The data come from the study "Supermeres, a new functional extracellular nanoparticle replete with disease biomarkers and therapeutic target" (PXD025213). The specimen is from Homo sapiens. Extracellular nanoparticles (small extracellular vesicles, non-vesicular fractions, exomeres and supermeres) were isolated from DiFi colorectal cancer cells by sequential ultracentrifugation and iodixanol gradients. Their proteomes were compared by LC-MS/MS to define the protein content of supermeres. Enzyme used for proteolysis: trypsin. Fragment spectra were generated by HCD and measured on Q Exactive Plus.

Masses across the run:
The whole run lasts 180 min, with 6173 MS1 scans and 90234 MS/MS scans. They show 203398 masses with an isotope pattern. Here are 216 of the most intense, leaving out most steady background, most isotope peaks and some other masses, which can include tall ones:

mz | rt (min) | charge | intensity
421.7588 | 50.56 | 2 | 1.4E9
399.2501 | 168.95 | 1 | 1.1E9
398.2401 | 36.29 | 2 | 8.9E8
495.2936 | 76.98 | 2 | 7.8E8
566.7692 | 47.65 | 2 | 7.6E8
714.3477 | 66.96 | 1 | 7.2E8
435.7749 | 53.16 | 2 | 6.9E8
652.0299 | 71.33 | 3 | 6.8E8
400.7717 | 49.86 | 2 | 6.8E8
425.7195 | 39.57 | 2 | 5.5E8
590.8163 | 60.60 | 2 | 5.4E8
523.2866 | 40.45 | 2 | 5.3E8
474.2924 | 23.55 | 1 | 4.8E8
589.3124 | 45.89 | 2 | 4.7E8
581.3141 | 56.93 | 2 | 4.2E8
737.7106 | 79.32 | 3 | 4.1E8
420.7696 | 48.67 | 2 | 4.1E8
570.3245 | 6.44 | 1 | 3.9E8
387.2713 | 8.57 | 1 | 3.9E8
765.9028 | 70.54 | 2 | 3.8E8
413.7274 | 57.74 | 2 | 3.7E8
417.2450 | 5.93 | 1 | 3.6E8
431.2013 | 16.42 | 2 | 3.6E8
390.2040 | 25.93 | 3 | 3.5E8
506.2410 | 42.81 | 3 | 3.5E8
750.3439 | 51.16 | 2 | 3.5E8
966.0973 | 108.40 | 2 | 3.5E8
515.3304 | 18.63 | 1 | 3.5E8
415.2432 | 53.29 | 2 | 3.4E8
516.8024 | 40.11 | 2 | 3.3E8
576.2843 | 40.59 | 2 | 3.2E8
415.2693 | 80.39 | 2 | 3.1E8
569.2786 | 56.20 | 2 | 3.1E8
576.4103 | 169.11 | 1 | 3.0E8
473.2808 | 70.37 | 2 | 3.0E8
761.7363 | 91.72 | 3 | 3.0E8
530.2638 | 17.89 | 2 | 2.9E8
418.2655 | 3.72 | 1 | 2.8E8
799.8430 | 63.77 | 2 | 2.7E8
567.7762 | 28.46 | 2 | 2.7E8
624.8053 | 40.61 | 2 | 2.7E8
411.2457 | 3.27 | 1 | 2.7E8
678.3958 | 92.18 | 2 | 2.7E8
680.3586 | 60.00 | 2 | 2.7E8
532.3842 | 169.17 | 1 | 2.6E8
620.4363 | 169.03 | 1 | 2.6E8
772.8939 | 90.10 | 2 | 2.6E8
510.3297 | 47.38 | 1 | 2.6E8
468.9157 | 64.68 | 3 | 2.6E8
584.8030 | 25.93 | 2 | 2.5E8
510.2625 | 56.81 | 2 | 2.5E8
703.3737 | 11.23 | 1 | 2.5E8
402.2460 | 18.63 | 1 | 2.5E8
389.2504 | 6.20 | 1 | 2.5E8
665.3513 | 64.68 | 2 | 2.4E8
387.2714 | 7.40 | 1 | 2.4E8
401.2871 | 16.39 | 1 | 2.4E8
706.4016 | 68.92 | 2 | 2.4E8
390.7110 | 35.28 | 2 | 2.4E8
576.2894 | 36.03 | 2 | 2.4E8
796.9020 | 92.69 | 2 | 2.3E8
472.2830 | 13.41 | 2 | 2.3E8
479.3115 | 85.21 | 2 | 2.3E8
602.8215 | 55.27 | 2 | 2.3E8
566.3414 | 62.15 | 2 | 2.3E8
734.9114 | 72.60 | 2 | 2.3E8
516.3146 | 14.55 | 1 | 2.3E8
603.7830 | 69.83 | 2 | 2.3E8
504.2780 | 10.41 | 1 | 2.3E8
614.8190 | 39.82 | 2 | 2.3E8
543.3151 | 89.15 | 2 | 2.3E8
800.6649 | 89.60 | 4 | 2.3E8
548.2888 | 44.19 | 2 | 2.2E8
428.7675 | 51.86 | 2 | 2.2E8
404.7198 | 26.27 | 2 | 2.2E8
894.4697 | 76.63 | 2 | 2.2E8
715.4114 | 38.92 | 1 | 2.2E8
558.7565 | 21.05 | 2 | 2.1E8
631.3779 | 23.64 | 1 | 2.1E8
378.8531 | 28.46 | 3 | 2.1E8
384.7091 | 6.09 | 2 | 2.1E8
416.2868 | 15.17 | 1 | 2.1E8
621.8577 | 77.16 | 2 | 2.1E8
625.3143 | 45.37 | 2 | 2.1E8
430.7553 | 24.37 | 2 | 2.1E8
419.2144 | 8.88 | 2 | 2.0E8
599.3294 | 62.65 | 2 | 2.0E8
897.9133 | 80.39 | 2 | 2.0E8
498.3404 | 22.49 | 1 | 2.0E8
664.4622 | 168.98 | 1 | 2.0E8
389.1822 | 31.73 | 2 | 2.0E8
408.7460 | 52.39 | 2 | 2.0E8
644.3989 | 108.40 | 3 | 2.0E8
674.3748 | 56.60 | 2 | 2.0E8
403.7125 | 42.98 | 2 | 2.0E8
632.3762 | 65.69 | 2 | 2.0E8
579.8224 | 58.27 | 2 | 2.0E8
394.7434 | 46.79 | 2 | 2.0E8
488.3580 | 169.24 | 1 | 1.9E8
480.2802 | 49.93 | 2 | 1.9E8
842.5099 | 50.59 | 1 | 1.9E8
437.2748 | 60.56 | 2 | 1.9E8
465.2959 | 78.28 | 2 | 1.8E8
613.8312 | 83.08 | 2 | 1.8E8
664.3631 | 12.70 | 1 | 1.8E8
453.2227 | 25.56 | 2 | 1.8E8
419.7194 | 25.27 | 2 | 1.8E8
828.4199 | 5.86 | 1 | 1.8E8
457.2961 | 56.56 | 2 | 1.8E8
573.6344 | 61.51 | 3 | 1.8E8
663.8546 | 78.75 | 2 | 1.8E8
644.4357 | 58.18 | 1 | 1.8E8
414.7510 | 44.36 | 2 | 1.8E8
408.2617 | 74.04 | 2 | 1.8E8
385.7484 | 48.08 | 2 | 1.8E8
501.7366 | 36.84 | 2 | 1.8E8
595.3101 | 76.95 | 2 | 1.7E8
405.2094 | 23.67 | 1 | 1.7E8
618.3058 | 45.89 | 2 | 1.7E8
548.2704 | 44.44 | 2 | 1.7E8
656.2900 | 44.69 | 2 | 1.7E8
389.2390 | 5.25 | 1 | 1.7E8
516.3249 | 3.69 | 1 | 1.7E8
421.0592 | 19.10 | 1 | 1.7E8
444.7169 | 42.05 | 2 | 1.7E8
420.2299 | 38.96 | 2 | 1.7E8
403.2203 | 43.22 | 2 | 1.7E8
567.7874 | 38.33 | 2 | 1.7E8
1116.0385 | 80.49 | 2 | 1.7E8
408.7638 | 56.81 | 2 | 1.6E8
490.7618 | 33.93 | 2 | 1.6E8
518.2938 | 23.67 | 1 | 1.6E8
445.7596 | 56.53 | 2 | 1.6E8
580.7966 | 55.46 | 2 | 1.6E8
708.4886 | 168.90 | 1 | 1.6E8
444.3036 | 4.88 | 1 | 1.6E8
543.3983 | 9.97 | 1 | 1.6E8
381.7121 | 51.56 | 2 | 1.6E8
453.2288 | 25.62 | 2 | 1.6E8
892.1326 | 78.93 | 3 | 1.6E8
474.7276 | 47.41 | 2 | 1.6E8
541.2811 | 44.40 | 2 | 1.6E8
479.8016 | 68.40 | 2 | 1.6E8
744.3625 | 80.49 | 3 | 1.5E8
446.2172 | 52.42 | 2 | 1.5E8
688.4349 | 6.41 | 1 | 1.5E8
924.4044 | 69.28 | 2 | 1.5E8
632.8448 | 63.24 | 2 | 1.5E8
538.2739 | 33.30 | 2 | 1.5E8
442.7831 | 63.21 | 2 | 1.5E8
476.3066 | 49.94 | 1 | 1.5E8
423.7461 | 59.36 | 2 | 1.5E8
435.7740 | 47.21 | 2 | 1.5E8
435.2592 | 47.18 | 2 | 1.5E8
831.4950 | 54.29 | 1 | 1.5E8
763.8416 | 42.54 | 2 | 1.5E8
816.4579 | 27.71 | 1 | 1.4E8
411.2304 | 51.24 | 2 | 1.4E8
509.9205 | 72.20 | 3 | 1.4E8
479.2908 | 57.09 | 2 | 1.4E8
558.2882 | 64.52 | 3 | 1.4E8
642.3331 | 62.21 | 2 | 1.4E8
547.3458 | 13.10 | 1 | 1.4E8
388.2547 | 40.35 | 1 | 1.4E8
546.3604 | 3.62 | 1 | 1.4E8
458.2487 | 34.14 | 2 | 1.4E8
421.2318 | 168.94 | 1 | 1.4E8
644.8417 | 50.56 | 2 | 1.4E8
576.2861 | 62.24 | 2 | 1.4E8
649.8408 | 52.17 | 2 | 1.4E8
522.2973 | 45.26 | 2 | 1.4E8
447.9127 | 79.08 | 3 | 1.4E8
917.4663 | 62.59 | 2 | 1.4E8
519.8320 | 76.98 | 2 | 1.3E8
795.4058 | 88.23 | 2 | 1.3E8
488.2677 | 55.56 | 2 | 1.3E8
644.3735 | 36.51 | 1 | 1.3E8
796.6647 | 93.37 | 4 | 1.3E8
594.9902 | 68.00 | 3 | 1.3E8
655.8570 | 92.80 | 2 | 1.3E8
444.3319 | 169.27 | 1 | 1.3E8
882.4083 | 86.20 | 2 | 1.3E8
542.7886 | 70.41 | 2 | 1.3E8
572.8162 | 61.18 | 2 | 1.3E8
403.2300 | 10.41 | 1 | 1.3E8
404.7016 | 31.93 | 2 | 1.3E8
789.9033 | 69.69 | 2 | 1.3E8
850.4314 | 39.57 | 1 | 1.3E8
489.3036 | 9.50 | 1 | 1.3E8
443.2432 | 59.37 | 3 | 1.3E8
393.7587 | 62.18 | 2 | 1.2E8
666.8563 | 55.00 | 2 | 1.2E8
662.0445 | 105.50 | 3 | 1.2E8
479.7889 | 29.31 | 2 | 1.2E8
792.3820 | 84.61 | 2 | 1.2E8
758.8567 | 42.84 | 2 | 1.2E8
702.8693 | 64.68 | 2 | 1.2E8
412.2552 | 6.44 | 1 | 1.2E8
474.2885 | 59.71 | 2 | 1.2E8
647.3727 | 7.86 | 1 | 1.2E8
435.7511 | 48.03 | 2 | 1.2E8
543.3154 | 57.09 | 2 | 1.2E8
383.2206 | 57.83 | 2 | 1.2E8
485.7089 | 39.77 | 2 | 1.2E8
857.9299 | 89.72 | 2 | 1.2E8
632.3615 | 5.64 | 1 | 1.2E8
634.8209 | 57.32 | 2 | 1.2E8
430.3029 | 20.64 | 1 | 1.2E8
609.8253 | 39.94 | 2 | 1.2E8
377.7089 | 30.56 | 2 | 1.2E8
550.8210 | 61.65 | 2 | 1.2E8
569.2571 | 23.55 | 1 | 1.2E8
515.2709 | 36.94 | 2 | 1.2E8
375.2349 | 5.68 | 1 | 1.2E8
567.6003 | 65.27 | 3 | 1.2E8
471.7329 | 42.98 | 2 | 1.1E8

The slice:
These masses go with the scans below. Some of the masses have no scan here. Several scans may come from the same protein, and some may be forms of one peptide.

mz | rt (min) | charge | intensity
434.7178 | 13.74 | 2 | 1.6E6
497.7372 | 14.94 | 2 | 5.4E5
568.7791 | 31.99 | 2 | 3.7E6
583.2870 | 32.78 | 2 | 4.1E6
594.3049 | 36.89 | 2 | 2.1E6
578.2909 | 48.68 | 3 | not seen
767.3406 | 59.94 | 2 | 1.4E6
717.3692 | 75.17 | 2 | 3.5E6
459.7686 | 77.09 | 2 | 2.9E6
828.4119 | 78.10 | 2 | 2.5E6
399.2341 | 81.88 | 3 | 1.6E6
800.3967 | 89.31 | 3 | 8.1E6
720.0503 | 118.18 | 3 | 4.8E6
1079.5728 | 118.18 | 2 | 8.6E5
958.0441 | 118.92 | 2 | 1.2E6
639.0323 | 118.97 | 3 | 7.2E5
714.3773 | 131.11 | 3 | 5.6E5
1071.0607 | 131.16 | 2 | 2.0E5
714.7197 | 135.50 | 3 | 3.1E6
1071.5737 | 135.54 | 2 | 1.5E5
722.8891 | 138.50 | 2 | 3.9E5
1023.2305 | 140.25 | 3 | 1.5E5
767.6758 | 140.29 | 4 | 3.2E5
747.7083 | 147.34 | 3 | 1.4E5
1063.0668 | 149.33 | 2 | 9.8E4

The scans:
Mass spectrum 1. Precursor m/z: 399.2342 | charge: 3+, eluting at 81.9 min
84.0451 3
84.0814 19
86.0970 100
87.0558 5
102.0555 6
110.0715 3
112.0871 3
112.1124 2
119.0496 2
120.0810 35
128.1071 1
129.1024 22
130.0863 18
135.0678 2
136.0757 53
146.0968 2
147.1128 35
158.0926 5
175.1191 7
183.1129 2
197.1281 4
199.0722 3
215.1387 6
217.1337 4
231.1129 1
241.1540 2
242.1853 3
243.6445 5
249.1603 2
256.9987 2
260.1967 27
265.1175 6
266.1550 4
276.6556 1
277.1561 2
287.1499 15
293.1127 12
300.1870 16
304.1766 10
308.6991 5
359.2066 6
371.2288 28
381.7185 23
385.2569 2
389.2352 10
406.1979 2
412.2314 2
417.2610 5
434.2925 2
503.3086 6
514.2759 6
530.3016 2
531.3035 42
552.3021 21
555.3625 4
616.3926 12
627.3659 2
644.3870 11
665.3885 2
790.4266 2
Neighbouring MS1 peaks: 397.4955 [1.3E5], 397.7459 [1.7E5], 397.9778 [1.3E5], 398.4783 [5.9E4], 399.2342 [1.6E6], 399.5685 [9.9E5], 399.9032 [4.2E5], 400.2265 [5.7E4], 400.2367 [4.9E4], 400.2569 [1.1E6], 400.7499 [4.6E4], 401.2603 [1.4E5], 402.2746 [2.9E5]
Sequence: FRLNLYELK (99%)
Identified fragments:
84.0451  imm(E-H2O)
84.0814  imm(K-NH3)
86.0970  imm(L/I)
87.0558  imm(N)
102.0555  imm(E)
112.0871  imm(R-NH3)
120.0810  imm(F)
129.1024  y1-H2O
130.0863  y1-NH3
136.0757  imm(Y)
147.1128  y1
242.1853  y2-H2O
249.1603  int. LY-CO
260.1967  y2
265.1175  int. YE-CO
266.1550  b4^2
276.6556  y4^2
277.1561  int. LY
287.1499  b2-NH3
293.1127  int. YE
304.1766  b2
371.2288  y3-H2O
389.2352  y3
406.1979  int. LYE
417.2610  b3
503.3086  a4
514.2759  b4-NH3
531.3035  b4
552.3021  y4
616.3926  a5
627.3659  b5-NH3
644.3870  b5
665.3885  y5
790.4266  b6-NH3

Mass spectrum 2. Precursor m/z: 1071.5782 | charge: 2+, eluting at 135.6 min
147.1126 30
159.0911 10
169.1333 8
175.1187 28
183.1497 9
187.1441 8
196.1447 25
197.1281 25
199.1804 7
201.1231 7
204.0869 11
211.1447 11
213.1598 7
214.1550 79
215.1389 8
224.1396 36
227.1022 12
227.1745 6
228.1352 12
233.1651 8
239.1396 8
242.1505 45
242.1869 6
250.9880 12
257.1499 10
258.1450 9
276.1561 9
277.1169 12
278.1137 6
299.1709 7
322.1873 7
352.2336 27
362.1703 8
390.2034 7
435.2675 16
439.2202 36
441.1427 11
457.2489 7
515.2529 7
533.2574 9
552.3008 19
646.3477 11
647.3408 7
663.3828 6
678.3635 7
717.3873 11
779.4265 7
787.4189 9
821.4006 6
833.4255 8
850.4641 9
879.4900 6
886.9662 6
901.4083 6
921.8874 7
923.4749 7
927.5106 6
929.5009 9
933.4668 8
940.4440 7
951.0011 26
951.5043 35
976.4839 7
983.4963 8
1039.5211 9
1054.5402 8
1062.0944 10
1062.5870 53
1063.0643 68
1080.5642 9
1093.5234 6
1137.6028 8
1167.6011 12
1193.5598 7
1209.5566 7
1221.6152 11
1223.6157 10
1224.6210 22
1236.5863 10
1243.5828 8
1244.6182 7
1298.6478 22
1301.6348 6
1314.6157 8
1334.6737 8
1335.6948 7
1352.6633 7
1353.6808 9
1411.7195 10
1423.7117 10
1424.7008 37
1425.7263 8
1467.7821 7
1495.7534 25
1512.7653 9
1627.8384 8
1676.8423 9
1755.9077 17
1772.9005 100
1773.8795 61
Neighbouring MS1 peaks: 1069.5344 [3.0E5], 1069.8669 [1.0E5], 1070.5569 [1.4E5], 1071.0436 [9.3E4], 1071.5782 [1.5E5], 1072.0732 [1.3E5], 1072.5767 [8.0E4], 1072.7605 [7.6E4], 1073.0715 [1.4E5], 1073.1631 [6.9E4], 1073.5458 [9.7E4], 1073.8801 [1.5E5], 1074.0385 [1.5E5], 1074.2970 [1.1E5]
Sequence: QIKPYTLMSMVANLLYEK (99%)
Identified fragments:
147.1126  y1
187.1441  int. TL-CO
197.1281  int. TL-H2O
199.1804  int. LL-CO
214.1550  a2
215.1389  int. TL
224.1396  b2-H2O
227.1745  int. LL
228.1352  int. NL
242.1505  b2
242.1869  int. IK
258.1450  y2-H2O
276.1561  y2
299.1709  int. ANL
352.2336  b3-H2O
362.1703  int. PYT
439.2202  y3
552.3008  y4
779.4265  y6
787.4189  b14-NH3^2
833.4255  y7-NH3
850.4641  y7
886.9662  y15^2
951.0011  y16^2
951.5043  y16^2 M+1
1063.0643  precursor-NH3^2
1080.5642  y9
1167.6011  y10
1298.6478  y11
1411.7195  y12
1495.7534  y13-NH3
1512.7653  y13
1772.9005  y15

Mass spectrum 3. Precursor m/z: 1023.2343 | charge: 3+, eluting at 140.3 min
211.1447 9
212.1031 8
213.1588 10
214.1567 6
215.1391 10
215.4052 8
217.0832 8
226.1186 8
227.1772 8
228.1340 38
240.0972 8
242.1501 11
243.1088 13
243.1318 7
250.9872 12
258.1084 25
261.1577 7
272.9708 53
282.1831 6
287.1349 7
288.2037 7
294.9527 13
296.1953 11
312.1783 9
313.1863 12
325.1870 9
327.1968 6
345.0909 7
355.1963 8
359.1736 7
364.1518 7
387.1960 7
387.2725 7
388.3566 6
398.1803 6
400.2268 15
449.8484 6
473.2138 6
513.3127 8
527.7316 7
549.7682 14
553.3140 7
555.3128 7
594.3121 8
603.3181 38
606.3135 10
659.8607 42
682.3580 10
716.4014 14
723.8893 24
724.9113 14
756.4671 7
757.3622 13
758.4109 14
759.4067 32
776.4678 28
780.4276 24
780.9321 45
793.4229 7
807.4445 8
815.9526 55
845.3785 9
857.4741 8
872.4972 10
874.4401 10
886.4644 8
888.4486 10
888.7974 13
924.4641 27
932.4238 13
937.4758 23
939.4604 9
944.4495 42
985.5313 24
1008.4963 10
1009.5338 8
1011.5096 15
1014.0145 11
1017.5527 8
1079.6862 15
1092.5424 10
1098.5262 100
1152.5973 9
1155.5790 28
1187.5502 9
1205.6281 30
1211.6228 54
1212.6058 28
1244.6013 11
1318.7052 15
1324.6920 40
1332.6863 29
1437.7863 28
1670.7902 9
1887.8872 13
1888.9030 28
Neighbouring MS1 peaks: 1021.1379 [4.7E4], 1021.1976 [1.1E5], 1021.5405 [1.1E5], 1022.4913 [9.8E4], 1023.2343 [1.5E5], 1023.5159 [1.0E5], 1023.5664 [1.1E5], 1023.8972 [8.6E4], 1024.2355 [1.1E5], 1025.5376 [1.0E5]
Sequence: IPQVTTHWLEILQALLLSSNQELQHR (99%)
Identified fragments:
211.1447  b2
312.1783  y2
313.1863  int. LQA
325.1870  int. PQV
549.7682  y9^2
553.3140  y4
594.3121  b10-H2O^2
603.3181  b10^2
606.3135  y10^2
659.8607  b11^2
682.3580  y5
716.4014  b12^2
759.4067  b7-H2O
780.4276  b13^2
780.9321  b13^2 M+1
807.4445  b14-NH3^2
815.9526  b14^2
872.4972  b15^2
924.4641  y7
985.5313  y25^3
1011.5096  y8
1017.5527  precursor-NH3^3
1098.5262  y9
1205.6281  b10
1211.6228  y10
1318.7052  b11
1324.6920  y11
1437.7863  y12

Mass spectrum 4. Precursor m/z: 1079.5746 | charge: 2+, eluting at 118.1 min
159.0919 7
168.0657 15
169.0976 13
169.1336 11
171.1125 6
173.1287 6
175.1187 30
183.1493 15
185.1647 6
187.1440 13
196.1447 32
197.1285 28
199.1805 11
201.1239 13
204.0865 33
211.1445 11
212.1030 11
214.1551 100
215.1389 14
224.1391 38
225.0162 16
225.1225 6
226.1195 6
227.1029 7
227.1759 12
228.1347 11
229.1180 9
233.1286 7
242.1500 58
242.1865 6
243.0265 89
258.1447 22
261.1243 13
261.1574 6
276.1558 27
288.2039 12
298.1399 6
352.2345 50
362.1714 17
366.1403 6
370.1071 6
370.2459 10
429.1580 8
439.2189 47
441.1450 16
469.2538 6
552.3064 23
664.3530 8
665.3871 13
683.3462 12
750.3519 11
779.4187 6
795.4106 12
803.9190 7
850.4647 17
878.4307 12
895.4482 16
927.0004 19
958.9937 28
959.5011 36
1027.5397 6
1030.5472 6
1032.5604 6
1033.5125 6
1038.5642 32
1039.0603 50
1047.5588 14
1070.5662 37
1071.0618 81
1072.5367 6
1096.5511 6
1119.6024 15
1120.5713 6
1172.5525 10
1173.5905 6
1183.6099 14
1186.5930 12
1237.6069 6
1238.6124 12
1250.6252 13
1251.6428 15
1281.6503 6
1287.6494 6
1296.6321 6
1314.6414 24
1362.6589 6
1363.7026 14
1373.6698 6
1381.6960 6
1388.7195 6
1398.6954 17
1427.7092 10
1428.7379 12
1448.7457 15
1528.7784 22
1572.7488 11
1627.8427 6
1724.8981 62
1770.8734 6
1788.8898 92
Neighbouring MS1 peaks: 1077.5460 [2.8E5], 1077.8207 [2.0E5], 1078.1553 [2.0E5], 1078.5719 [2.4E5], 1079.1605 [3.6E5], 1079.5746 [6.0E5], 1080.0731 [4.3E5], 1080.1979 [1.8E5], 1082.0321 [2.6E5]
Relative to scan 2, the neutral mass is about 15.99 Da heavier. Recurring here: scan 2's b2, y2, y3, y4, y6 and y7. Shifted by that mass: scan 2's y10 to 1183.6099, y11 to 1314.6414, y12 to 1427.7092, y13 to 1528.7784, y15 to 1788.8898.
Sequence: QIKPYTLMSM(+15.99)VANLLYEK (95%)
Identified fragments:
171.1125  int. VA
187.1440  int. TL-CO
197.1285  int. TL-H2O
199.1805  int. LL-CO
214.1551  a2
215.1389  int. TL
224.1391  b2-H2O
225.1225  b2-NH3
227.1759  int. LL
228.1347  int. NL
233.1286  int. PY-CO
242.1500  b2
242.1865  int. IK
258.1447  y2-H2O
261.1243  int. PY
276.1558  y2
352.2345  b3-H2O
362.1714  int. PYT
370.2459  b3
439.2189  y3
552.3064  y4
665.3871  y5
779.4187  y6
795.4106  b14-NH3^2
803.9190  b14^2
850.4647  y7
927.0004  y16-CH4SO^2
958.9937  y16^2
959.5011  y16^2 M+1
1070.5662  precursor-H2O^2
1071.0618  precursor-NH3^2
1119.6024  y10-CH4SO
1183.6099  y10
1296.6321  y11-H2O
1314.6414  y11
1362.6589  b12-NH3
1427.7092  y12
1528.7784  y13
1627.8427  y14-CH4SO
1724.8981  y15-CH4SO
1770.8734  y15-H2O
1788.8898  y15

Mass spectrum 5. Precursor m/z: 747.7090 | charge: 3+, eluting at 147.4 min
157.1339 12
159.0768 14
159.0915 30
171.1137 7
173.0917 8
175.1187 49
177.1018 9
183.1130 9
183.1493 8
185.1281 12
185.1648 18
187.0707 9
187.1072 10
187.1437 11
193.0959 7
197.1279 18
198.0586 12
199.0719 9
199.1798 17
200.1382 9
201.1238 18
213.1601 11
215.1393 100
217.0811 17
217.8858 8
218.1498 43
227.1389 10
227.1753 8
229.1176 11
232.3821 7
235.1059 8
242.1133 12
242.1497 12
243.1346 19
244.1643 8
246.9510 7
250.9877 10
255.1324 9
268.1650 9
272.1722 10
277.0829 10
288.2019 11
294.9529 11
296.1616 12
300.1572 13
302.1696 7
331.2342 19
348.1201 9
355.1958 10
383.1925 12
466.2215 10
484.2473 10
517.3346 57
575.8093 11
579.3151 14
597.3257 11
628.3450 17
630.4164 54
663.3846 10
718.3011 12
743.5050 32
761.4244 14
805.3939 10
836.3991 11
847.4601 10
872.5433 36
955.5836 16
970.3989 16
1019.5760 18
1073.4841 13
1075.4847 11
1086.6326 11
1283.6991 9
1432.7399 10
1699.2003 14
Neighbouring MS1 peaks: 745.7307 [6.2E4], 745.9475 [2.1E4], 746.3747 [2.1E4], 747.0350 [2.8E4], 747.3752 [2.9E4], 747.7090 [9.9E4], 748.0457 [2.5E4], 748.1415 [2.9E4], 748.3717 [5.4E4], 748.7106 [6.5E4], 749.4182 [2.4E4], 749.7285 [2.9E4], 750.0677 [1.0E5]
Sequence: EIASTLMESEMM(+15.99)EILSVLAK (90%)
Identified fragments:
157.1339  int. IA-CO
159.0768  int. AS
185.1281  int. IA
185.1648  int. VL-CO
187.1072  int. SV
199.0719  int. ES-H2O
199.1798  int. IL-CO
200.1382  y2-H2O
201.1238  y2-NH3
213.1601  int. VL
215.1393  a2
217.0811  int. ES
218.1498  y2
227.1753  int. IL
243.1346  b2
277.0829  int. M(+15.99)E
296.1616  b3-H2O
302.1696  int. STL
331.2342  y3
348.1201  int. MES
383.1925  b4-H2O
484.2473  b5-H2O
517.3346  y5
575.8093  y10^2
597.3257  b6-H2O
630.4164  y6
743.5050  y7
805.3939  y14-NH3^2
872.5433  y8
955.5836  y9-CH4SO
1019.5760  y9
1073.4841  b10-H2O

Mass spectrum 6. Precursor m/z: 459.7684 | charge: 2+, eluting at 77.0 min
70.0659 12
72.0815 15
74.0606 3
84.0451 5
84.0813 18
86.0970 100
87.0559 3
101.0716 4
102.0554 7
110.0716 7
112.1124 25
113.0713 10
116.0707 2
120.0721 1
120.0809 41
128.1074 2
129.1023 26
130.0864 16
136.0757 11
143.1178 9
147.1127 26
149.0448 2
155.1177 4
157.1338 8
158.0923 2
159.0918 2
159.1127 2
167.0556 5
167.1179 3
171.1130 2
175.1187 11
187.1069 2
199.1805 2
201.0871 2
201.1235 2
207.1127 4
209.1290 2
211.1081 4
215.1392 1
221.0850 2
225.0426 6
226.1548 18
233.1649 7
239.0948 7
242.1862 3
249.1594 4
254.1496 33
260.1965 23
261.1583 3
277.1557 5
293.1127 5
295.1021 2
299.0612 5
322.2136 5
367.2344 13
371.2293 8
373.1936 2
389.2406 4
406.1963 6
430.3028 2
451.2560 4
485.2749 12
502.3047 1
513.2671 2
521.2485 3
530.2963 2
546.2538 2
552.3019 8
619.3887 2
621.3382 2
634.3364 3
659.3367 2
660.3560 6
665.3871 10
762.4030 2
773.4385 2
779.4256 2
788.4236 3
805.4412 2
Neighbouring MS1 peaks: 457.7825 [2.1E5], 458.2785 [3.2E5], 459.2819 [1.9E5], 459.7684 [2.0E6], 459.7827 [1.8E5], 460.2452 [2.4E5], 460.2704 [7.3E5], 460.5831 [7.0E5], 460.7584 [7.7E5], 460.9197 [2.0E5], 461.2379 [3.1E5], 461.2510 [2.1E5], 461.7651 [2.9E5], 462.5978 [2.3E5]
Against scan 1, this peptide measures about 277.16 Da lighter. Recurring here: scan 1's y1, y2, y3, y4 and y5. Moved by the same mass: that scan's b4 to 254.1496 (b2 here), b5 to 367.2344 (b3 here).
Sequence: (+26.02)-LNLYELK (90%)
Identified fragments:
84.0451  imm(E-H2O)
84.0813  imm(K-NH3)
86.0970  imm(L/I)
87.0559  imm(N)
102.0554  imm(E)
112.1124  a1
129.1023  y1-H2O
130.0864  y1-NH3
136.0757  imm(Y)
147.1127  y1
226.1548  a2
242.1862  y2-H2O
249.1594  int. LY-CO
254.1496  b2
260.1965  y2
277.1557  int. LY
293.1127  int. YE
367.2344  b3
371.2293  y3-H2O
389.2406  y3
406.1963  int. LYE
451.2560  precursor-NH3^2
502.3047  a4
513.2671  b4-NH3
530.2963  b4
552.3019  y4
659.3367  b5
665.3871  y5
762.4030  y6-NH3
779.4256  y6

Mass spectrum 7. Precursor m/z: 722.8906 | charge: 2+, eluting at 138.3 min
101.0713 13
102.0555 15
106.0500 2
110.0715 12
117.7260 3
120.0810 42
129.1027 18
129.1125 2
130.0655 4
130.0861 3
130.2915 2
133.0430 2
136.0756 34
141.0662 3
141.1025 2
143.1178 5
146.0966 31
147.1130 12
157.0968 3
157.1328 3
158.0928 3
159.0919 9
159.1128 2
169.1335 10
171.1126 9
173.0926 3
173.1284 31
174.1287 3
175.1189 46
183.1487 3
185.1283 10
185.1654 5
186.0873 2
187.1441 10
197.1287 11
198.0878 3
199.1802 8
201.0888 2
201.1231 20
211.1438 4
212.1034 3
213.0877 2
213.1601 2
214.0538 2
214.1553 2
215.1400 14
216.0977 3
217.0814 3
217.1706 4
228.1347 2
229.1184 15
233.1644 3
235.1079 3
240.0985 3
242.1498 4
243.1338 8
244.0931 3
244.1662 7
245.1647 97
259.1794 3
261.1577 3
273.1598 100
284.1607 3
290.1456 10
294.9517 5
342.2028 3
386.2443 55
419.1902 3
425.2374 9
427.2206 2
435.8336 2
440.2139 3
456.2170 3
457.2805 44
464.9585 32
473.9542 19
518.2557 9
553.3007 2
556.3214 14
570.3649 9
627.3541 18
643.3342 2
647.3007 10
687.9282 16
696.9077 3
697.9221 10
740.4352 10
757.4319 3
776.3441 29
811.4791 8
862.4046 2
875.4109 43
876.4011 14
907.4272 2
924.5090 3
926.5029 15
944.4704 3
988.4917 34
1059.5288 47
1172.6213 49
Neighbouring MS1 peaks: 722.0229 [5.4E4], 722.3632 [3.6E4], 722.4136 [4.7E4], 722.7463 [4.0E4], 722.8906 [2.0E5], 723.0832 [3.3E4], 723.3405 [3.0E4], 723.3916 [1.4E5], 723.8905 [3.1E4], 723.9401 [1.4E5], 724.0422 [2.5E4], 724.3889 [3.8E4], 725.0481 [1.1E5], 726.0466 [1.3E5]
Sequence: (+26.02)-VFLALVEEVEDR (85%)
Identified fragments:
102.0555  imm(E)
120.0810  imm(F)
129.1125  imm(R)
157.1328  int. LA-CO
158.0928  y1-NH3
175.1189  y1
185.1283  int. LA
185.1654  int. LV-CO
201.1231  int. VE-CO
213.1601  int. LV
229.1184  int. VE
233.1644  int. FL-CO
245.1647  a2
261.1577  int. FL
273.1598  b2
290.1456  y2
342.2028  int. LVE
386.2443  b3
419.1902  y3
457.2805  b4
518.2557  y4
570.3649  b5
647.3007  y5
776.3441  y6
875.4109  y7
988.4917  y8
1059.5288  y9
1172.6213  y10

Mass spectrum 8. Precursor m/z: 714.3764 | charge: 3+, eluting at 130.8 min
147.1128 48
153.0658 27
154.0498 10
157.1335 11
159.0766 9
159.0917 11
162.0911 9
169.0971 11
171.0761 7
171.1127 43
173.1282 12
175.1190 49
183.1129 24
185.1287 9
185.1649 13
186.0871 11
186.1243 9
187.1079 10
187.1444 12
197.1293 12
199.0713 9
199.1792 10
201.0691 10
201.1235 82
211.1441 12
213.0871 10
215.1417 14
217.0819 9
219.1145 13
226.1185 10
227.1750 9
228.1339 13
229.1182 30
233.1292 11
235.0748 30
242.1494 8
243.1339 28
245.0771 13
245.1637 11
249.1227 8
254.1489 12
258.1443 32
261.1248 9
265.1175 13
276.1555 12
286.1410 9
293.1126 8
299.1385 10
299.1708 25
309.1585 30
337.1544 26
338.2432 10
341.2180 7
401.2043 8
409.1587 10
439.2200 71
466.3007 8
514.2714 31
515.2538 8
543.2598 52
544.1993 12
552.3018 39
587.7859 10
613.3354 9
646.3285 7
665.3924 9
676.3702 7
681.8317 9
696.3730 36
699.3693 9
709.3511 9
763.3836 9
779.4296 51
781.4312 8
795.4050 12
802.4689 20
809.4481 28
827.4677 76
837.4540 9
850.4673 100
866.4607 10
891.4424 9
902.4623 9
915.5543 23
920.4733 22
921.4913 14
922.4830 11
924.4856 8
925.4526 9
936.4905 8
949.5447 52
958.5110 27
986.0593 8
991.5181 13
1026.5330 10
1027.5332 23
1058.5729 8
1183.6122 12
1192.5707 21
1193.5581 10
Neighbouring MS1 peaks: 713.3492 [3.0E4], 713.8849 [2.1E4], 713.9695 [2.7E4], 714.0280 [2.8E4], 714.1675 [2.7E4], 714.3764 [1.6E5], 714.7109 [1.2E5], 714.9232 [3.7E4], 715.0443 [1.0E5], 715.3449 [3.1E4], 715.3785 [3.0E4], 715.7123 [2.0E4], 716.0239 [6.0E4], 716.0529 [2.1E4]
Against scan 4, the neutral mass is about 17.03 Da lighter. Recurring here: scan 4's y2, y3, y4, y5, y6, y7 and y10. Moved by the same mass, divided by the ion's charge: that scan's b14^2 to 795.4050.
Sequence: (-17.03)-QIKPYTLMSM(+15.99)VANLLYEK (99%)
Identified fragments:
147.1128  y1
197.1293  a2
258.1443  y2-H2O
276.1555  y2
299.1708  int. ANL
341.2180  int. NLL
439.2200  y3
514.2714  b9-H2O^2
552.3018  y4
587.7859  b10-H2O^2
613.3354  b5
646.3285  b11^2
665.3924  y5
681.8317  b12^2
696.3730  b6-H2O
779.4296  y6
795.4050  b14^2
809.4481  b7-H2O
827.4677  b7
850.4673  y7
924.4856  b16-H2O^2
949.5447  y8
958.5110  b8
1027.5332  b9-H2O
1183.6122  y10
1192.5707  b10

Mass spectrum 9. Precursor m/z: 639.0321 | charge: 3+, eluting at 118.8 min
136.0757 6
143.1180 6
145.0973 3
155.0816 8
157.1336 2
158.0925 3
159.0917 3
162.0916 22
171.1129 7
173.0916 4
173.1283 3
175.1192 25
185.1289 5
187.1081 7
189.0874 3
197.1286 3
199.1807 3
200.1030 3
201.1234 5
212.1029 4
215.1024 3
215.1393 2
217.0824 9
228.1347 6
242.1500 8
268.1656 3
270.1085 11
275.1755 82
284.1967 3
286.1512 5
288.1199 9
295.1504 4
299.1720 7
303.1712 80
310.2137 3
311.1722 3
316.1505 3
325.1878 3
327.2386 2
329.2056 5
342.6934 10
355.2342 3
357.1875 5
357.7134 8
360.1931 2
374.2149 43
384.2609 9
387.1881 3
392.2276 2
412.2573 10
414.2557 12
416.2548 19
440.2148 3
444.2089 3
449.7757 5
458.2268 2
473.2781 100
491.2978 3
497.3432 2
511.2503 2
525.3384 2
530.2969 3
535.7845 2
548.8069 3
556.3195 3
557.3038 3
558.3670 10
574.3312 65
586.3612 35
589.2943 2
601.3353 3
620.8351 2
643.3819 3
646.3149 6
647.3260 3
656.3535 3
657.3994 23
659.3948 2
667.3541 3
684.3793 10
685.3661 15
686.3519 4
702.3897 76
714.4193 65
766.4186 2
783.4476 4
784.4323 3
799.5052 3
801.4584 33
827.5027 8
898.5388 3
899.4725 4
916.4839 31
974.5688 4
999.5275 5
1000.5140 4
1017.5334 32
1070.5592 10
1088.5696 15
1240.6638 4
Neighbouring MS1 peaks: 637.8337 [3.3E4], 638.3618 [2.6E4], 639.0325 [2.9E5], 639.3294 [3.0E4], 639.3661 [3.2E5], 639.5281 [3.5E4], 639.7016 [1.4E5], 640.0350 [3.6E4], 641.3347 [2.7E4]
Sequence: (+26.02)-LYIGLAGLATDVQTVAQR (90%)
Identified fragments:
136.0757  imm(Y)
143.1180  int. IG-CO
145.0973  int. AT-CO
155.0816  int. AT-H2O
157.1336  int. LA-CO
158.0925  y1-NH3
171.1129  int. IG
173.0916  int. AT
173.1283  int. TV-CO
175.1192  y1
185.1289  int. LA
187.1081  int. DV-CO
189.0874  int. TD-CO
200.1030  int. AQ
201.1234  int. TV
215.1024  int. DV
217.0824  int. TD
228.1347  int. VQ
242.1500  int. GLA
270.1085  int. ATD-H2O
275.1755  a2
284.1967  int. IGL
286.1512  y2-NH3
288.1199  int. ATD
299.1720  int. VAQ
303.1712  b2
316.1505  int. TDV
342.6934  y6-H2O^2
355.2342  int. IGLA
357.1875  y3-NH3
374.2149  y3
387.1881  int. ATDV
392.2276  y7-H2O^2
416.2548  b3
444.2089  int. TDVQ
473.2781  b4
535.7845  y10-H2O^2
556.3195  y5-H2O
557.3038  y5-NH3
558.3670  a5
574.3312  y5
586.3612  b5
601.3353  y11^2
620.8351  y12-H2O^2
656.3535  y13-H2O^2
657.3994  b6
684.3793  y6-H2O
685.3661  y6-NH3
702.3897  y6
714.4193  b7
783.4476  y7-H2O
784.4323  y7-NH3
799.5052  a8
801.4584  y7
827.5027  b8
898.5388  b9
916.4839  y8
999.5275  y9-H2O
1000.5140  y9-NH3
1017.5334  y9
1070.5592  y10-H2O
1088.5696  y10
1240.6638  y12-H2O

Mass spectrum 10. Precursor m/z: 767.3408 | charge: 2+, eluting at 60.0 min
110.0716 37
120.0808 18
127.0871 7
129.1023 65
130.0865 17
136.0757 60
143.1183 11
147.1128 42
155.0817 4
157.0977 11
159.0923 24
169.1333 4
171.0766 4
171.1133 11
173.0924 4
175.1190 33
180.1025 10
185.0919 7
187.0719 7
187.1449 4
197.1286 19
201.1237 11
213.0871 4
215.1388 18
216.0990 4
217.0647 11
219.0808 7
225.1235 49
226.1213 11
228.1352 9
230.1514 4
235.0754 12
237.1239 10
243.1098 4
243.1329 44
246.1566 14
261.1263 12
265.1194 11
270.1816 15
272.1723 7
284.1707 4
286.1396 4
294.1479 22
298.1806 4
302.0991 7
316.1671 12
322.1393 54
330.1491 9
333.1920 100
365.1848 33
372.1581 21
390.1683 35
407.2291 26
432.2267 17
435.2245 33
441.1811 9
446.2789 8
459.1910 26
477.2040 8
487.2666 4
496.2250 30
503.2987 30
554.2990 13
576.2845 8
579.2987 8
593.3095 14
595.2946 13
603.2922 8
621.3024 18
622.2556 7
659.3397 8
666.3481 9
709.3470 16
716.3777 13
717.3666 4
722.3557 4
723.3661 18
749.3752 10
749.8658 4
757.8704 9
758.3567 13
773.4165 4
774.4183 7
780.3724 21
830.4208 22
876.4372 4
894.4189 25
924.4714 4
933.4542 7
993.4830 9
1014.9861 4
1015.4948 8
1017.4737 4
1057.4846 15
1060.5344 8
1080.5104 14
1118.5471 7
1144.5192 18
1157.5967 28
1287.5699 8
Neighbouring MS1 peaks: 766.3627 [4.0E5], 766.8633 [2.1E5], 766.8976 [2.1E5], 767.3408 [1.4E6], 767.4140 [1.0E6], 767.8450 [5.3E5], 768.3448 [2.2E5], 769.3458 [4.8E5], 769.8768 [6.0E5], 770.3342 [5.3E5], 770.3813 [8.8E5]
Sequence: (+42.01)-SIM(+15.99)SYNGGAVMAM(+15.99)K (99%)
Identified fragments:
129.1023  y1-H2O
130.0865  y1-NH3
136.0757  imm(Y)
147.1128  y1
215.1388  a2
225.1235  b2-H2O
228.1352  int. GAV
230.1514  y2-CH4SO
243.1329  b2
294.1479  y2
365.1848  y3
372.1581  b3-H2O
390.1683  b3
432.2267  y4-CH4SO
459.1910  b4-H2O
477.2040  b4
496.2250  y4
595.2946  y5
622.2556  b5-H2O
716.3777  y8-CH4SO
780.3724  y8
830.4208  y9-CH4SO
894.4189  y9
993.4830  y10-CH4SO
1057.4846  y10
1080.5104  y11-CH4SO
1144.5192  y11

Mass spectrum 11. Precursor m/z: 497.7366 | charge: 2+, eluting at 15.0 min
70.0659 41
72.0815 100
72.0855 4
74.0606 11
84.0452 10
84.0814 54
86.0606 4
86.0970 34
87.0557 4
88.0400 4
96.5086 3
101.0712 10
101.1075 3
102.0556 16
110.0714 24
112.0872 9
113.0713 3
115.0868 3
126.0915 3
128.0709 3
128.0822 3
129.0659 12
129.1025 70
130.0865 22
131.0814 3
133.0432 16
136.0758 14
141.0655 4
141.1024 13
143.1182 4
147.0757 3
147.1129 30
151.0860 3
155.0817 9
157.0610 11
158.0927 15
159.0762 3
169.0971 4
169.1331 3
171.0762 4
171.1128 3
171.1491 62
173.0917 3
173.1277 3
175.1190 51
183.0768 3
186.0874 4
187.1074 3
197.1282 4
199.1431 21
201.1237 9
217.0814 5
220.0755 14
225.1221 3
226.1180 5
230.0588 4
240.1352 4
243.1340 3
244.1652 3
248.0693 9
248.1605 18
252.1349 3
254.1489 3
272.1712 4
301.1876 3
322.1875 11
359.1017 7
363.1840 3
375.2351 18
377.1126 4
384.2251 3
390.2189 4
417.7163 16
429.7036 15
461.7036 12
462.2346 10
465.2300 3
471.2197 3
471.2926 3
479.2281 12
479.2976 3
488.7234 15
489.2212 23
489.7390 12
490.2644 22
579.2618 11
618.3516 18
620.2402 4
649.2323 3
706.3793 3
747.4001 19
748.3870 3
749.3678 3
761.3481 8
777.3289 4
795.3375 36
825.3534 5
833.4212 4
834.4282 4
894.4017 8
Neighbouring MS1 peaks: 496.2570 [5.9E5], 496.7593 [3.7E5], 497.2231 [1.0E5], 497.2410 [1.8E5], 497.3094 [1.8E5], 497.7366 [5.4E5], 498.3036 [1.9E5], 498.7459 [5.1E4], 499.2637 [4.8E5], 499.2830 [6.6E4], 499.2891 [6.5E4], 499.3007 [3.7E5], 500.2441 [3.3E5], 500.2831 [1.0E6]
Sequence: C(+57.02)SEKDSIR (99%)
Identified fragments:
84.0452  imm(E-H2O)
84.0814  imm(K-NH3)
86.0970  imm(L/I)
88.0400  imm(D)
101.1075  imm(K)
102.0556  imm(E)
112.0872  imm(R-NH3)
133.0432  a1
158.0927  y1-NH3
175.1190  y1
220.0755  a2
230.0588  b2-H2O
248.0693  b2
359.1017  b3-H2O
375.2351  y3
377.1126  b3
417.7163  y7^2
488.7234  precursor-H2O^2
489.2212  precursor-NH3^2
490.2644  y4
618.3516  y5
620.2402  b5
747.4001  y6
834.4282  y7

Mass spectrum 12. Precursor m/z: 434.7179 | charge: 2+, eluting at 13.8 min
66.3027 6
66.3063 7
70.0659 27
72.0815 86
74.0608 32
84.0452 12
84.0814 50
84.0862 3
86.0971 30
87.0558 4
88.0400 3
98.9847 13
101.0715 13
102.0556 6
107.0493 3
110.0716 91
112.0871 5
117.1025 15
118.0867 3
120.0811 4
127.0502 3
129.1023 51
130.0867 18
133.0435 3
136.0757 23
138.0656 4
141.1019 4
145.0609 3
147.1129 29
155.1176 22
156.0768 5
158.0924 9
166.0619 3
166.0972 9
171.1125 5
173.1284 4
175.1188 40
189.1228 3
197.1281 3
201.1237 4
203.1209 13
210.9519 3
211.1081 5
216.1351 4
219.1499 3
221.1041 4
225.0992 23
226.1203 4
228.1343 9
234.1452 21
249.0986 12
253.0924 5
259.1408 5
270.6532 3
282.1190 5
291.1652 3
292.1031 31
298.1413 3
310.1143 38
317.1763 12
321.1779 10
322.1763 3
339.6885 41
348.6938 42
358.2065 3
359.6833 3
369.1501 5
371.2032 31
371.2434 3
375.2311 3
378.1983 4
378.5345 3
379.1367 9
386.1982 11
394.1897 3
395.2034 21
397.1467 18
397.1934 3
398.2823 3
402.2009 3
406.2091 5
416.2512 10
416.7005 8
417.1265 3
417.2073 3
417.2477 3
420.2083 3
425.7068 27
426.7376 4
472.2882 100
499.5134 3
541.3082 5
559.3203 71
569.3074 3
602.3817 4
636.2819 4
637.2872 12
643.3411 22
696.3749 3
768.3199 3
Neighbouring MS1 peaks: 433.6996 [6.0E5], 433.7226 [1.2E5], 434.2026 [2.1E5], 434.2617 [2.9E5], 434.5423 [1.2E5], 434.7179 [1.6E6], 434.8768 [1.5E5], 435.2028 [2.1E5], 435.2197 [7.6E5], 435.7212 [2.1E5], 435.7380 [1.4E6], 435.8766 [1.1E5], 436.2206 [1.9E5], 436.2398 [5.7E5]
Sequence: GDHSPVTR (99%)
Identified fragments:
70.0659  imm(P)
72.0815  imm(V)
74.0608  imm(T)
88.0400  imm(D)
110.0716  imm(H)
112.0871  imm(R-NH3)
145.0609  a2
158.0924  y1-NH3
173.1284  int. VT-CO
175.1188  y1
197.1281  int. PV
201.1237  int. VT
225.0992  int. HS
228.1343  y4-NH3^2
253.0924  int. DH
259.1408  y2-NH3
282.1190  a3
292.1031  b3-H2O
310.1143  b3
339.6885  y6-H2O^2
348.6938  y6^2
358.2065  y3-NH3
369.1501  a4
375.2311  y3
379.1367  b4-H2O
397.1467  b4
406.2091  y7^2
472.2882  y4
541.3082  y5-H2O
559.3203  y5
696.3749  y6

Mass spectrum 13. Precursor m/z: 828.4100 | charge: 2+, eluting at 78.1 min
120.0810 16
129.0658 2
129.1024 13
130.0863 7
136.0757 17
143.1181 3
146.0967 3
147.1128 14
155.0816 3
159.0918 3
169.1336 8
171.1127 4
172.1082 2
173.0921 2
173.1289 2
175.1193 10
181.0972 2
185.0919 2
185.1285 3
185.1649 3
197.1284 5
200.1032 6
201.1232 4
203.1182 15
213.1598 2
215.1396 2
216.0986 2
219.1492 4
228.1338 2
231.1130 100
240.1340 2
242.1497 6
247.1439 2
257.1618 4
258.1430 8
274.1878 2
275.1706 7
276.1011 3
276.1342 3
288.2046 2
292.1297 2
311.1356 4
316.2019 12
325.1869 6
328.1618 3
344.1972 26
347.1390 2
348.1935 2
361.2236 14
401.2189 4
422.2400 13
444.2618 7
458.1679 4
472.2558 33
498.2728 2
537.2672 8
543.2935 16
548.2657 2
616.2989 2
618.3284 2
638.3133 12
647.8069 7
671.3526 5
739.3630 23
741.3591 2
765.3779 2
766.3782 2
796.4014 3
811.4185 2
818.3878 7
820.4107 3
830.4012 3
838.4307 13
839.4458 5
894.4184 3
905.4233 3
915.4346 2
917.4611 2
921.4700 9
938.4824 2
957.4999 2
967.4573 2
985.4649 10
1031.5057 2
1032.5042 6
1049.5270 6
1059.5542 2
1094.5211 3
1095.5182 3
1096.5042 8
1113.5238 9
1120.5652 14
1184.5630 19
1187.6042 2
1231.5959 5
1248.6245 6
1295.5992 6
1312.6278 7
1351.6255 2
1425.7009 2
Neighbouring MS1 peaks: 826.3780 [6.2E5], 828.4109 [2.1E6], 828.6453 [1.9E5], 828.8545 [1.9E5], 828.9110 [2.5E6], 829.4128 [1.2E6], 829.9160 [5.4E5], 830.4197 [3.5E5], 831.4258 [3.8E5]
Sequence: (+26.02)-FGIQAQM(+15.99)VTTDFQK (90%)
Identified fragments:
120.0810  imm(F)
129.1024  y1-H2O
130.0863  y1-NH3
143.1181  int. GI-CO
146.0967  a1
147.1128  y1
171.1127  int. GI
172.1082  int. QA-CO
173.1289  int. VT-CO
200.1032  int. QA
201.1232  int. VT
203.1182  a2
231.1130  b2
242.1497  int. IQ
257.1618  y2-H2O
258.1430  y2-NH3
275.1706  y2
276.1011  int. QM(+15.99)
276.1342  int. FQ
316.2019  a3
328.1618  int. QAQ
344.1972  b3
347.1390  int. AQM(+15.99)
422.2400  y3
444.2618  a4
472.2558  b4
537.2672  y4
543.2935  b5
548.2657  y9-H2O^2
638.3133  y5
647.8069  y11-H2O^2
671.3526  b6
739.3630  y6
818.3878  b7
838.4307  y7
917.4611  b8
921.4700  y8-CH4SO
967.4573  y8-H2O
985.4649  y8
1049.5270  y9-CH4SO
1095.5182  y9-H2O
1096.5042  y9-NH3
1113.5238  y9
1120.5652  y10-CH4SO
1184.5630  y10
1248.6245  y11-CH4SO
1295.5992  y11-NH3
1312.6278  y11
1425.7009  y12

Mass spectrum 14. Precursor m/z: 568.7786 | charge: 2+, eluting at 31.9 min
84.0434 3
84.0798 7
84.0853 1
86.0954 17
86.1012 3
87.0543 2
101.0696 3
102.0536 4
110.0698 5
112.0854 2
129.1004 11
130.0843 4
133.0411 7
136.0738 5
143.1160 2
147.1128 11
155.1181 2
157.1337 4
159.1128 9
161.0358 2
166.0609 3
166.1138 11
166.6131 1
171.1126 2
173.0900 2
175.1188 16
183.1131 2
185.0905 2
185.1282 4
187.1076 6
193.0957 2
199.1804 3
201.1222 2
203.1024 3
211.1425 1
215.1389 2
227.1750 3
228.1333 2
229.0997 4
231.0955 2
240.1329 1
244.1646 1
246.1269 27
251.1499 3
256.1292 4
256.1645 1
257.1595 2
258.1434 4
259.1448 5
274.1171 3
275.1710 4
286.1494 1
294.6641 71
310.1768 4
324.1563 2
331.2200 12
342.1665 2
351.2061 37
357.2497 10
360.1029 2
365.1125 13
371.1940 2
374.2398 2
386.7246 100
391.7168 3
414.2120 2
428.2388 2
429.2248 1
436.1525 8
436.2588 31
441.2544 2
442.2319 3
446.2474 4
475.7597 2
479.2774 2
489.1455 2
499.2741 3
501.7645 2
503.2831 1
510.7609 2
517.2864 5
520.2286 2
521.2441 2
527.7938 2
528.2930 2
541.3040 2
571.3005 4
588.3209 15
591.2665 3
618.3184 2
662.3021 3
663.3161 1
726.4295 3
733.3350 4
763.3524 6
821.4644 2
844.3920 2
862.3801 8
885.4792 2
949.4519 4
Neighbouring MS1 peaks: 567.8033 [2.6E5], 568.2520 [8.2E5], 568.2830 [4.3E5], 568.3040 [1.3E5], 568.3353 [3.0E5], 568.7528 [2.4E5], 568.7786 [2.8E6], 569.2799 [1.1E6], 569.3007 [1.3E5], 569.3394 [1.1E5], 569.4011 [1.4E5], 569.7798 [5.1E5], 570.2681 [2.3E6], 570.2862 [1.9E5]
Sequence: NC(+47.98)VAIAADRR (90%)
Identified fragments:
86.0954  imm(L/I)
87.0543  a1
112.0854  imm(R-NH3)
143.1160  int. VA-CO
157.1337  int. AI-CO
171.1126  int. VA
175.1188  y1
185.1282  int. AI
256.1645  int. AIA
286.1494  y5-NH3^2
294.6641  y5^2
331.2200  y2
351.2061  y6^2
365.1125  b3
371.1940  int. IAAD
386.7246  y7^2
414.2120  int. AADR
428.2388  y3-H2O
429.2248  y3-NH3
436.1525  b4
436.2588  y8^2
446.2474  y3
499.2741  y4-H2O
517.2864  y4
588.3209  y5

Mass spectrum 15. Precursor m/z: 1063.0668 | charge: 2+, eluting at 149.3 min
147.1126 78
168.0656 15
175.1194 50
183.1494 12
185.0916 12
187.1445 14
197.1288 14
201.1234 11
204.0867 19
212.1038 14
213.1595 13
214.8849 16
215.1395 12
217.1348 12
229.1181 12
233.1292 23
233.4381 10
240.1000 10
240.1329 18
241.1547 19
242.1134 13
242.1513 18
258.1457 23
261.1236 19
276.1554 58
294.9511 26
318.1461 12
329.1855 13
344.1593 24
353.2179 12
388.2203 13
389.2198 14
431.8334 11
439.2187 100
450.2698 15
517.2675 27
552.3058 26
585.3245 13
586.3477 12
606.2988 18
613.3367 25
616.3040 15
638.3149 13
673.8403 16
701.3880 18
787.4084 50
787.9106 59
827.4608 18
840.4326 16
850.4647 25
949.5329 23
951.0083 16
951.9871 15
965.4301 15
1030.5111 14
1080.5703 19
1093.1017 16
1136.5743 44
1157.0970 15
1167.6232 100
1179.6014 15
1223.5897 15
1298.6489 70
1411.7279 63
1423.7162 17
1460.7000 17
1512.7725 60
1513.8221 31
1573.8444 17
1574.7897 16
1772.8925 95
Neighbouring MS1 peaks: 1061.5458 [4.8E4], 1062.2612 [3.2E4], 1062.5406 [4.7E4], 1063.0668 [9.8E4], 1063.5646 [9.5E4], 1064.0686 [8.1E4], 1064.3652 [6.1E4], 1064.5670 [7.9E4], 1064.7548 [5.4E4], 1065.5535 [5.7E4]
Relative to scan 8, this peptide measures about 15.99 Da lighter. The peaks in common include scan 8's b5, b7, y1, y2, y3, y4, y7 and y8. Moved by the same mass, divided by the ion's charge: that scan's b12^2 to 673.8403, b14^2 to 787.4084, y10 to 1167.6232.
Sequence: (-17.03)-QIKPYTLMSMVANLLYEK (99%)
Identified fragments:
147.1126  y1
187.1445  int. TL-CO
197.1288  a2
215.1395  int. TL
233.1292  int. PY-CO
258.1457  y2-H2O
261.1236  int. PY
276.1554  y2
318.1461  int. SMV
353.2179  b3
389.2198  int. KPY
439.2187  y3
450.2698  b4
552.3058  y4
606.2988  int. PYTLM
613.3367  b5
638.3149  b11^2
673.8403  b12^2
787.4084  b14^2
787.9106  b14^2 M+1
827.4608  b7
850.4647  y7
949.5329  y8
951.0083  y16^2
1080.5703  y9
1167.6232  y10
1298.6489  y11
1411.7279  y12
1512.7725  y13
1772.8925  y15

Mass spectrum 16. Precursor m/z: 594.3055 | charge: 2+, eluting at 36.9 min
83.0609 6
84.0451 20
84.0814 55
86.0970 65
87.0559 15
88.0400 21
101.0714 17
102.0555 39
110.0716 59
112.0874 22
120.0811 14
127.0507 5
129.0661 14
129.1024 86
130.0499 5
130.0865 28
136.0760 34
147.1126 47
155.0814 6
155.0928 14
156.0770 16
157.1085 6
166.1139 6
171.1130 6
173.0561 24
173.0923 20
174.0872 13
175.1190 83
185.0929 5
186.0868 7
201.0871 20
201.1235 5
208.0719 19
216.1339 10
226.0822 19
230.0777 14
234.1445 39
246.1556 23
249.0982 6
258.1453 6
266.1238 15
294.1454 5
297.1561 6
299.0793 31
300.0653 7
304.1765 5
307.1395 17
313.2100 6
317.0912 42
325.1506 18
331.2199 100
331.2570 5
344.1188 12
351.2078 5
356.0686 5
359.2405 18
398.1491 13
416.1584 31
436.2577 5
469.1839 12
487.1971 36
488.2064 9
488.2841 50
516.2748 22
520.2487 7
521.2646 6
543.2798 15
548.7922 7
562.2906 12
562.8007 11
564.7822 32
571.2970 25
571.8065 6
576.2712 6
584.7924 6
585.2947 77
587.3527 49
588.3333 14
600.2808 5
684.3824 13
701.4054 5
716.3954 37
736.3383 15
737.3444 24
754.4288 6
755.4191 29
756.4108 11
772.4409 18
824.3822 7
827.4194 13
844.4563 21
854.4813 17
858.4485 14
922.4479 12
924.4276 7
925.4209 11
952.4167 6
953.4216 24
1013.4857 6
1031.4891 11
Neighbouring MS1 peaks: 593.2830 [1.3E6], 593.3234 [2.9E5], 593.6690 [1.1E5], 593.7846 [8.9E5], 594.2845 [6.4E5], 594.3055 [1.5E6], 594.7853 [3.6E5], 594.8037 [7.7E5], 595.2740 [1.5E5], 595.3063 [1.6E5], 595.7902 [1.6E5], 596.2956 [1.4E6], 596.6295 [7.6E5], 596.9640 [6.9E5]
Relative to scan 14, this peptide measures about 51.05 Da heavier. The peaks in common include scan 14's y1, y2, y6^2 and y8^2. Shifted by that mass: scan 14's b3 to 416.1584, b4 to 487.1971.
Sequence: (+42.01)-NC(+57.02)VAIAADRR (85%)
Identified fragments:
86.0970  imm(L/I)
87.0559  imm(N)
88.0400  imm(D)
112.0874  imm(R-NH3)
129.0661  a1
157.1085  y1-H2O
175.1190  y1
299.0793  b2-H2O
300.0653  b2-NH3
313.2100  y2-H2O
317.0912  b2
331.2199  y2
351.2078  y6^2
398.1491  b3-H2O
416.1584  b3
436.2577  y8^2
469.1839  b4-H2O
487.1971  b4
516.2748  y9^2
571.2970  y5-NH3
585.2947  precursor-H2O^2
600.2808  b5
684.3824  y6-NH3
701.4054  y6
754.4288  y7-H2O
755.4191  y7-NH3
772.4409  y7
854.4813  y8-NH3
1013.4857  b9

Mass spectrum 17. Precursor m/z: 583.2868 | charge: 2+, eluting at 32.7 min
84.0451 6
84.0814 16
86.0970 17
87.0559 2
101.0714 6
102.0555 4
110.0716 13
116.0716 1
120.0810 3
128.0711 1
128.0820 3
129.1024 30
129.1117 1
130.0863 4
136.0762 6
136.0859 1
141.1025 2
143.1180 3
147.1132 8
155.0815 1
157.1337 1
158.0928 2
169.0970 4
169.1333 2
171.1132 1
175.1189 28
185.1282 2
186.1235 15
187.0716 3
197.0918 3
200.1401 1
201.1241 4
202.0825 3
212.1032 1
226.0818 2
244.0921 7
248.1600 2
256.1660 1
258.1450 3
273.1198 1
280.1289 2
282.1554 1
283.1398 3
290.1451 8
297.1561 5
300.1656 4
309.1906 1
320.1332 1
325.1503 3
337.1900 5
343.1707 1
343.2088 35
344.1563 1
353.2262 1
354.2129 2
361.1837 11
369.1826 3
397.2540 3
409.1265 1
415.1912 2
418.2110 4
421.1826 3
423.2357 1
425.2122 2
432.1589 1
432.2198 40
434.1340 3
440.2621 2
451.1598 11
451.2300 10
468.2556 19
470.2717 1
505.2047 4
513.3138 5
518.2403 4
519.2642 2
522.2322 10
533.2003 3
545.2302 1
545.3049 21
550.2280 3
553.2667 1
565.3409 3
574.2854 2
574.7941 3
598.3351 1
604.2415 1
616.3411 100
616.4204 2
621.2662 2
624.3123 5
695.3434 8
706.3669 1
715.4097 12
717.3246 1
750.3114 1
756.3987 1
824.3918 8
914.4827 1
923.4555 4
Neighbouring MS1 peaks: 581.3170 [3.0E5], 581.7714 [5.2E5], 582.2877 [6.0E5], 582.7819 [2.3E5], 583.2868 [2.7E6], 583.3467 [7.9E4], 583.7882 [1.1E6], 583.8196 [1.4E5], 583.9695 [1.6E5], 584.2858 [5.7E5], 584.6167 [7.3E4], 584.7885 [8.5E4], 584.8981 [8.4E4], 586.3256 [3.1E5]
Sequence: GKNC(+47.98)VAIAADR (90%)
Identified fragments:
84.0814  imm(K-NH3)
86.0970  imm(L/I)
87.0559  imm(N)
129.1117  imm(R)
143.1180  int. VA-CO
157.1337  int. AI-CO
158.0928  y1-NH3
169.0970  b2-NH3
171.1132  int. VA
175.1189  y1
185.1282  int. AI
186.1235  b2
187.0716  int. AD
256.1660  int. AIA
273.1198  y2-NH3
282.1554  b3-H2O
283.1398  b3-NH3
290.1451  y2
300.1656  b3
343.1707  y3-H2O
344.1563  y3-NH3
361.1837  y3
415.1912  y4-NH3
432.2198  y4
434.1340  b4-NH3
451.1598  b4
522.2322  a5
533.2003  b5-NH3
545.3049  y5
550.2280  b5
574.2854  precursor-H2O^2
598.3351  y6-H2O
604.2415  b6-NH3
616.3411  y6
621.2662  b6
715.4097  y7
717.3246  b7-NH3

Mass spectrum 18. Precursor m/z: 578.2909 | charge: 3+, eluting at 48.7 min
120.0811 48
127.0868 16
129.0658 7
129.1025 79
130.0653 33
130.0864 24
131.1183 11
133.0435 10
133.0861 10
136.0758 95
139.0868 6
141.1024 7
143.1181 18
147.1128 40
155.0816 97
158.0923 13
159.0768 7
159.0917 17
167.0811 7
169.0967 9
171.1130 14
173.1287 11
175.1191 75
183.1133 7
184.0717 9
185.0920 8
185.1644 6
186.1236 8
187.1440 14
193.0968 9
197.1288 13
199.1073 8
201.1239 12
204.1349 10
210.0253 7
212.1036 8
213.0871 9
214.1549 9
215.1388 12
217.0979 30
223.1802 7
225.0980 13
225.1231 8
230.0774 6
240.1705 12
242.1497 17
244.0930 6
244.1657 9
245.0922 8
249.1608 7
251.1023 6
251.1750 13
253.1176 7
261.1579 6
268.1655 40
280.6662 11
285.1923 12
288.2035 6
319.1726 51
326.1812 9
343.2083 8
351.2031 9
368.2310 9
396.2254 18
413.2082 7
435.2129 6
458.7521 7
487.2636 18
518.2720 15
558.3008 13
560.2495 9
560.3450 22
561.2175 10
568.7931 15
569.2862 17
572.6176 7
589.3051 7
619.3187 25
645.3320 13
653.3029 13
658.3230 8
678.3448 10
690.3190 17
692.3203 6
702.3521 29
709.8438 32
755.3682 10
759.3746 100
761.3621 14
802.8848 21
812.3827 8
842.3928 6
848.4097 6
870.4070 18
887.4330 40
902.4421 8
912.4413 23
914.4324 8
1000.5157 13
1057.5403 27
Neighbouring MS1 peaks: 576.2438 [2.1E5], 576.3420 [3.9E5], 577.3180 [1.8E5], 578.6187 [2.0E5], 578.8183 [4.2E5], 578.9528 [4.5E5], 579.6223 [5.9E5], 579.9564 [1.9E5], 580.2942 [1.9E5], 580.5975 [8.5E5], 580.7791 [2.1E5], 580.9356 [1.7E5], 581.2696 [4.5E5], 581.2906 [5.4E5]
Sequence: KWLC(+57.02)NDQIDAGTRR (90%)
Identified fragments:
133.0435  imm(C(cam))
158.0923  b2^2
159.0917  imm(W)
175.1191  y1
280.6662  y5^2
458.7521  y8^2
572.6176  precursor-NH3^3
653.3029  y11^2
658.3230  y6-NH3
709.8438  y12^2
802.8848  y13^2

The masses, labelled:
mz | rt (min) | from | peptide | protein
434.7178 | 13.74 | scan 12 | GDHSPVTR | UNC45A
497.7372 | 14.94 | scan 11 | C(+57.02)SEKDSIR | UNC45A
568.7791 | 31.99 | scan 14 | NC(+47.98)VAIAADRR | PSMB3
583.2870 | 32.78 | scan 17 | GKNC(+47.98)VAIAADR | PSMB3
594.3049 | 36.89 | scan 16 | (+42.01)-NC(+57.02)VAIAADRR | PSMB3
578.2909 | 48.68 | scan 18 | KWLC(+57.02)NDQIDAGTRR | UNC45A
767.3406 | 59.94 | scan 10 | (+42.01)-SIM(+15.99)SYNGGAVMAM(+15.99)K | PSMB3
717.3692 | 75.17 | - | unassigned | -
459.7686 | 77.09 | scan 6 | (+26.02)-LNLYELK | PSMB3
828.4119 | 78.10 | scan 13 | (+26.02)-FGIQAQM(+15.99)VTTDFQK | PSMB3
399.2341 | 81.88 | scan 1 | FRLNLYELK | PSMB3
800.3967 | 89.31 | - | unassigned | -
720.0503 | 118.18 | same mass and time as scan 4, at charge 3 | QIKPYTLMSM(+15.99)VANLLYEK | PSMB3
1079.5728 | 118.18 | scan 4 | QIKPYTLMSM(+15.99)VANLLYEK | PSMB3
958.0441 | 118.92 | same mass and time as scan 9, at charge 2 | (+26.02)-LYIGLAGLATDVQTVAQR | PSMB3
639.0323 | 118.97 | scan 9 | (+26.02)-LYIGLAGLATDVQTVAQR | PSMB3
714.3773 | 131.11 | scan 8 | (-17.03)-QIKPYTLMSM(+15.99)VANLLYEK | PSMB3
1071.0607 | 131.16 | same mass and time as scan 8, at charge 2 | (-17.03)-QIKPYTLMSM(+15.99)VANLLYEK | PSMB3
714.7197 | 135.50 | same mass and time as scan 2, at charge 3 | QIKPYTLMSMVANLLYEK | PSMB3
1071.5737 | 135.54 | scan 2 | QIKPYTLMSMVANLLYEK | PSMB3
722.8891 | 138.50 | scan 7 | (+26.02)-VFLALVEEVEDR | UNC45A
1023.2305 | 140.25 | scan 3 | IPQVTTHWLEILQALLLSSNQELQHR | UNC45A
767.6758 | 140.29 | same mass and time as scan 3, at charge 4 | IPQVTTHWLEILQALLLSSNQELQHR | UNC45A
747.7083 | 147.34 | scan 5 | EIASTLMESEMM(+15.99)EILSVLAK | UNC45A
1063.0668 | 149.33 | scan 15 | (-17.03)-QIKPYTLMSMVANLLYEK | PSMB3

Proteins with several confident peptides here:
- Scans 1, 2, 4, 6, 8, 9, 10, 13, 14, 15, 16 and 17: 8 peptides of Proteasome subunit beta type-3 (PSMB3, P49720). These scans cover residues 2-41, 49-66, 69-77 and 81-98 of its 205 residues.
- Scans 3, 5, 7, 11, 12 and 18: 6 peptides of Protein unc-45 homolog A (UNC45A, Q9H3U1). These scans cover residues 488-495, 532-545, 670-681, 856-881 and 895-922 of its 944 residues.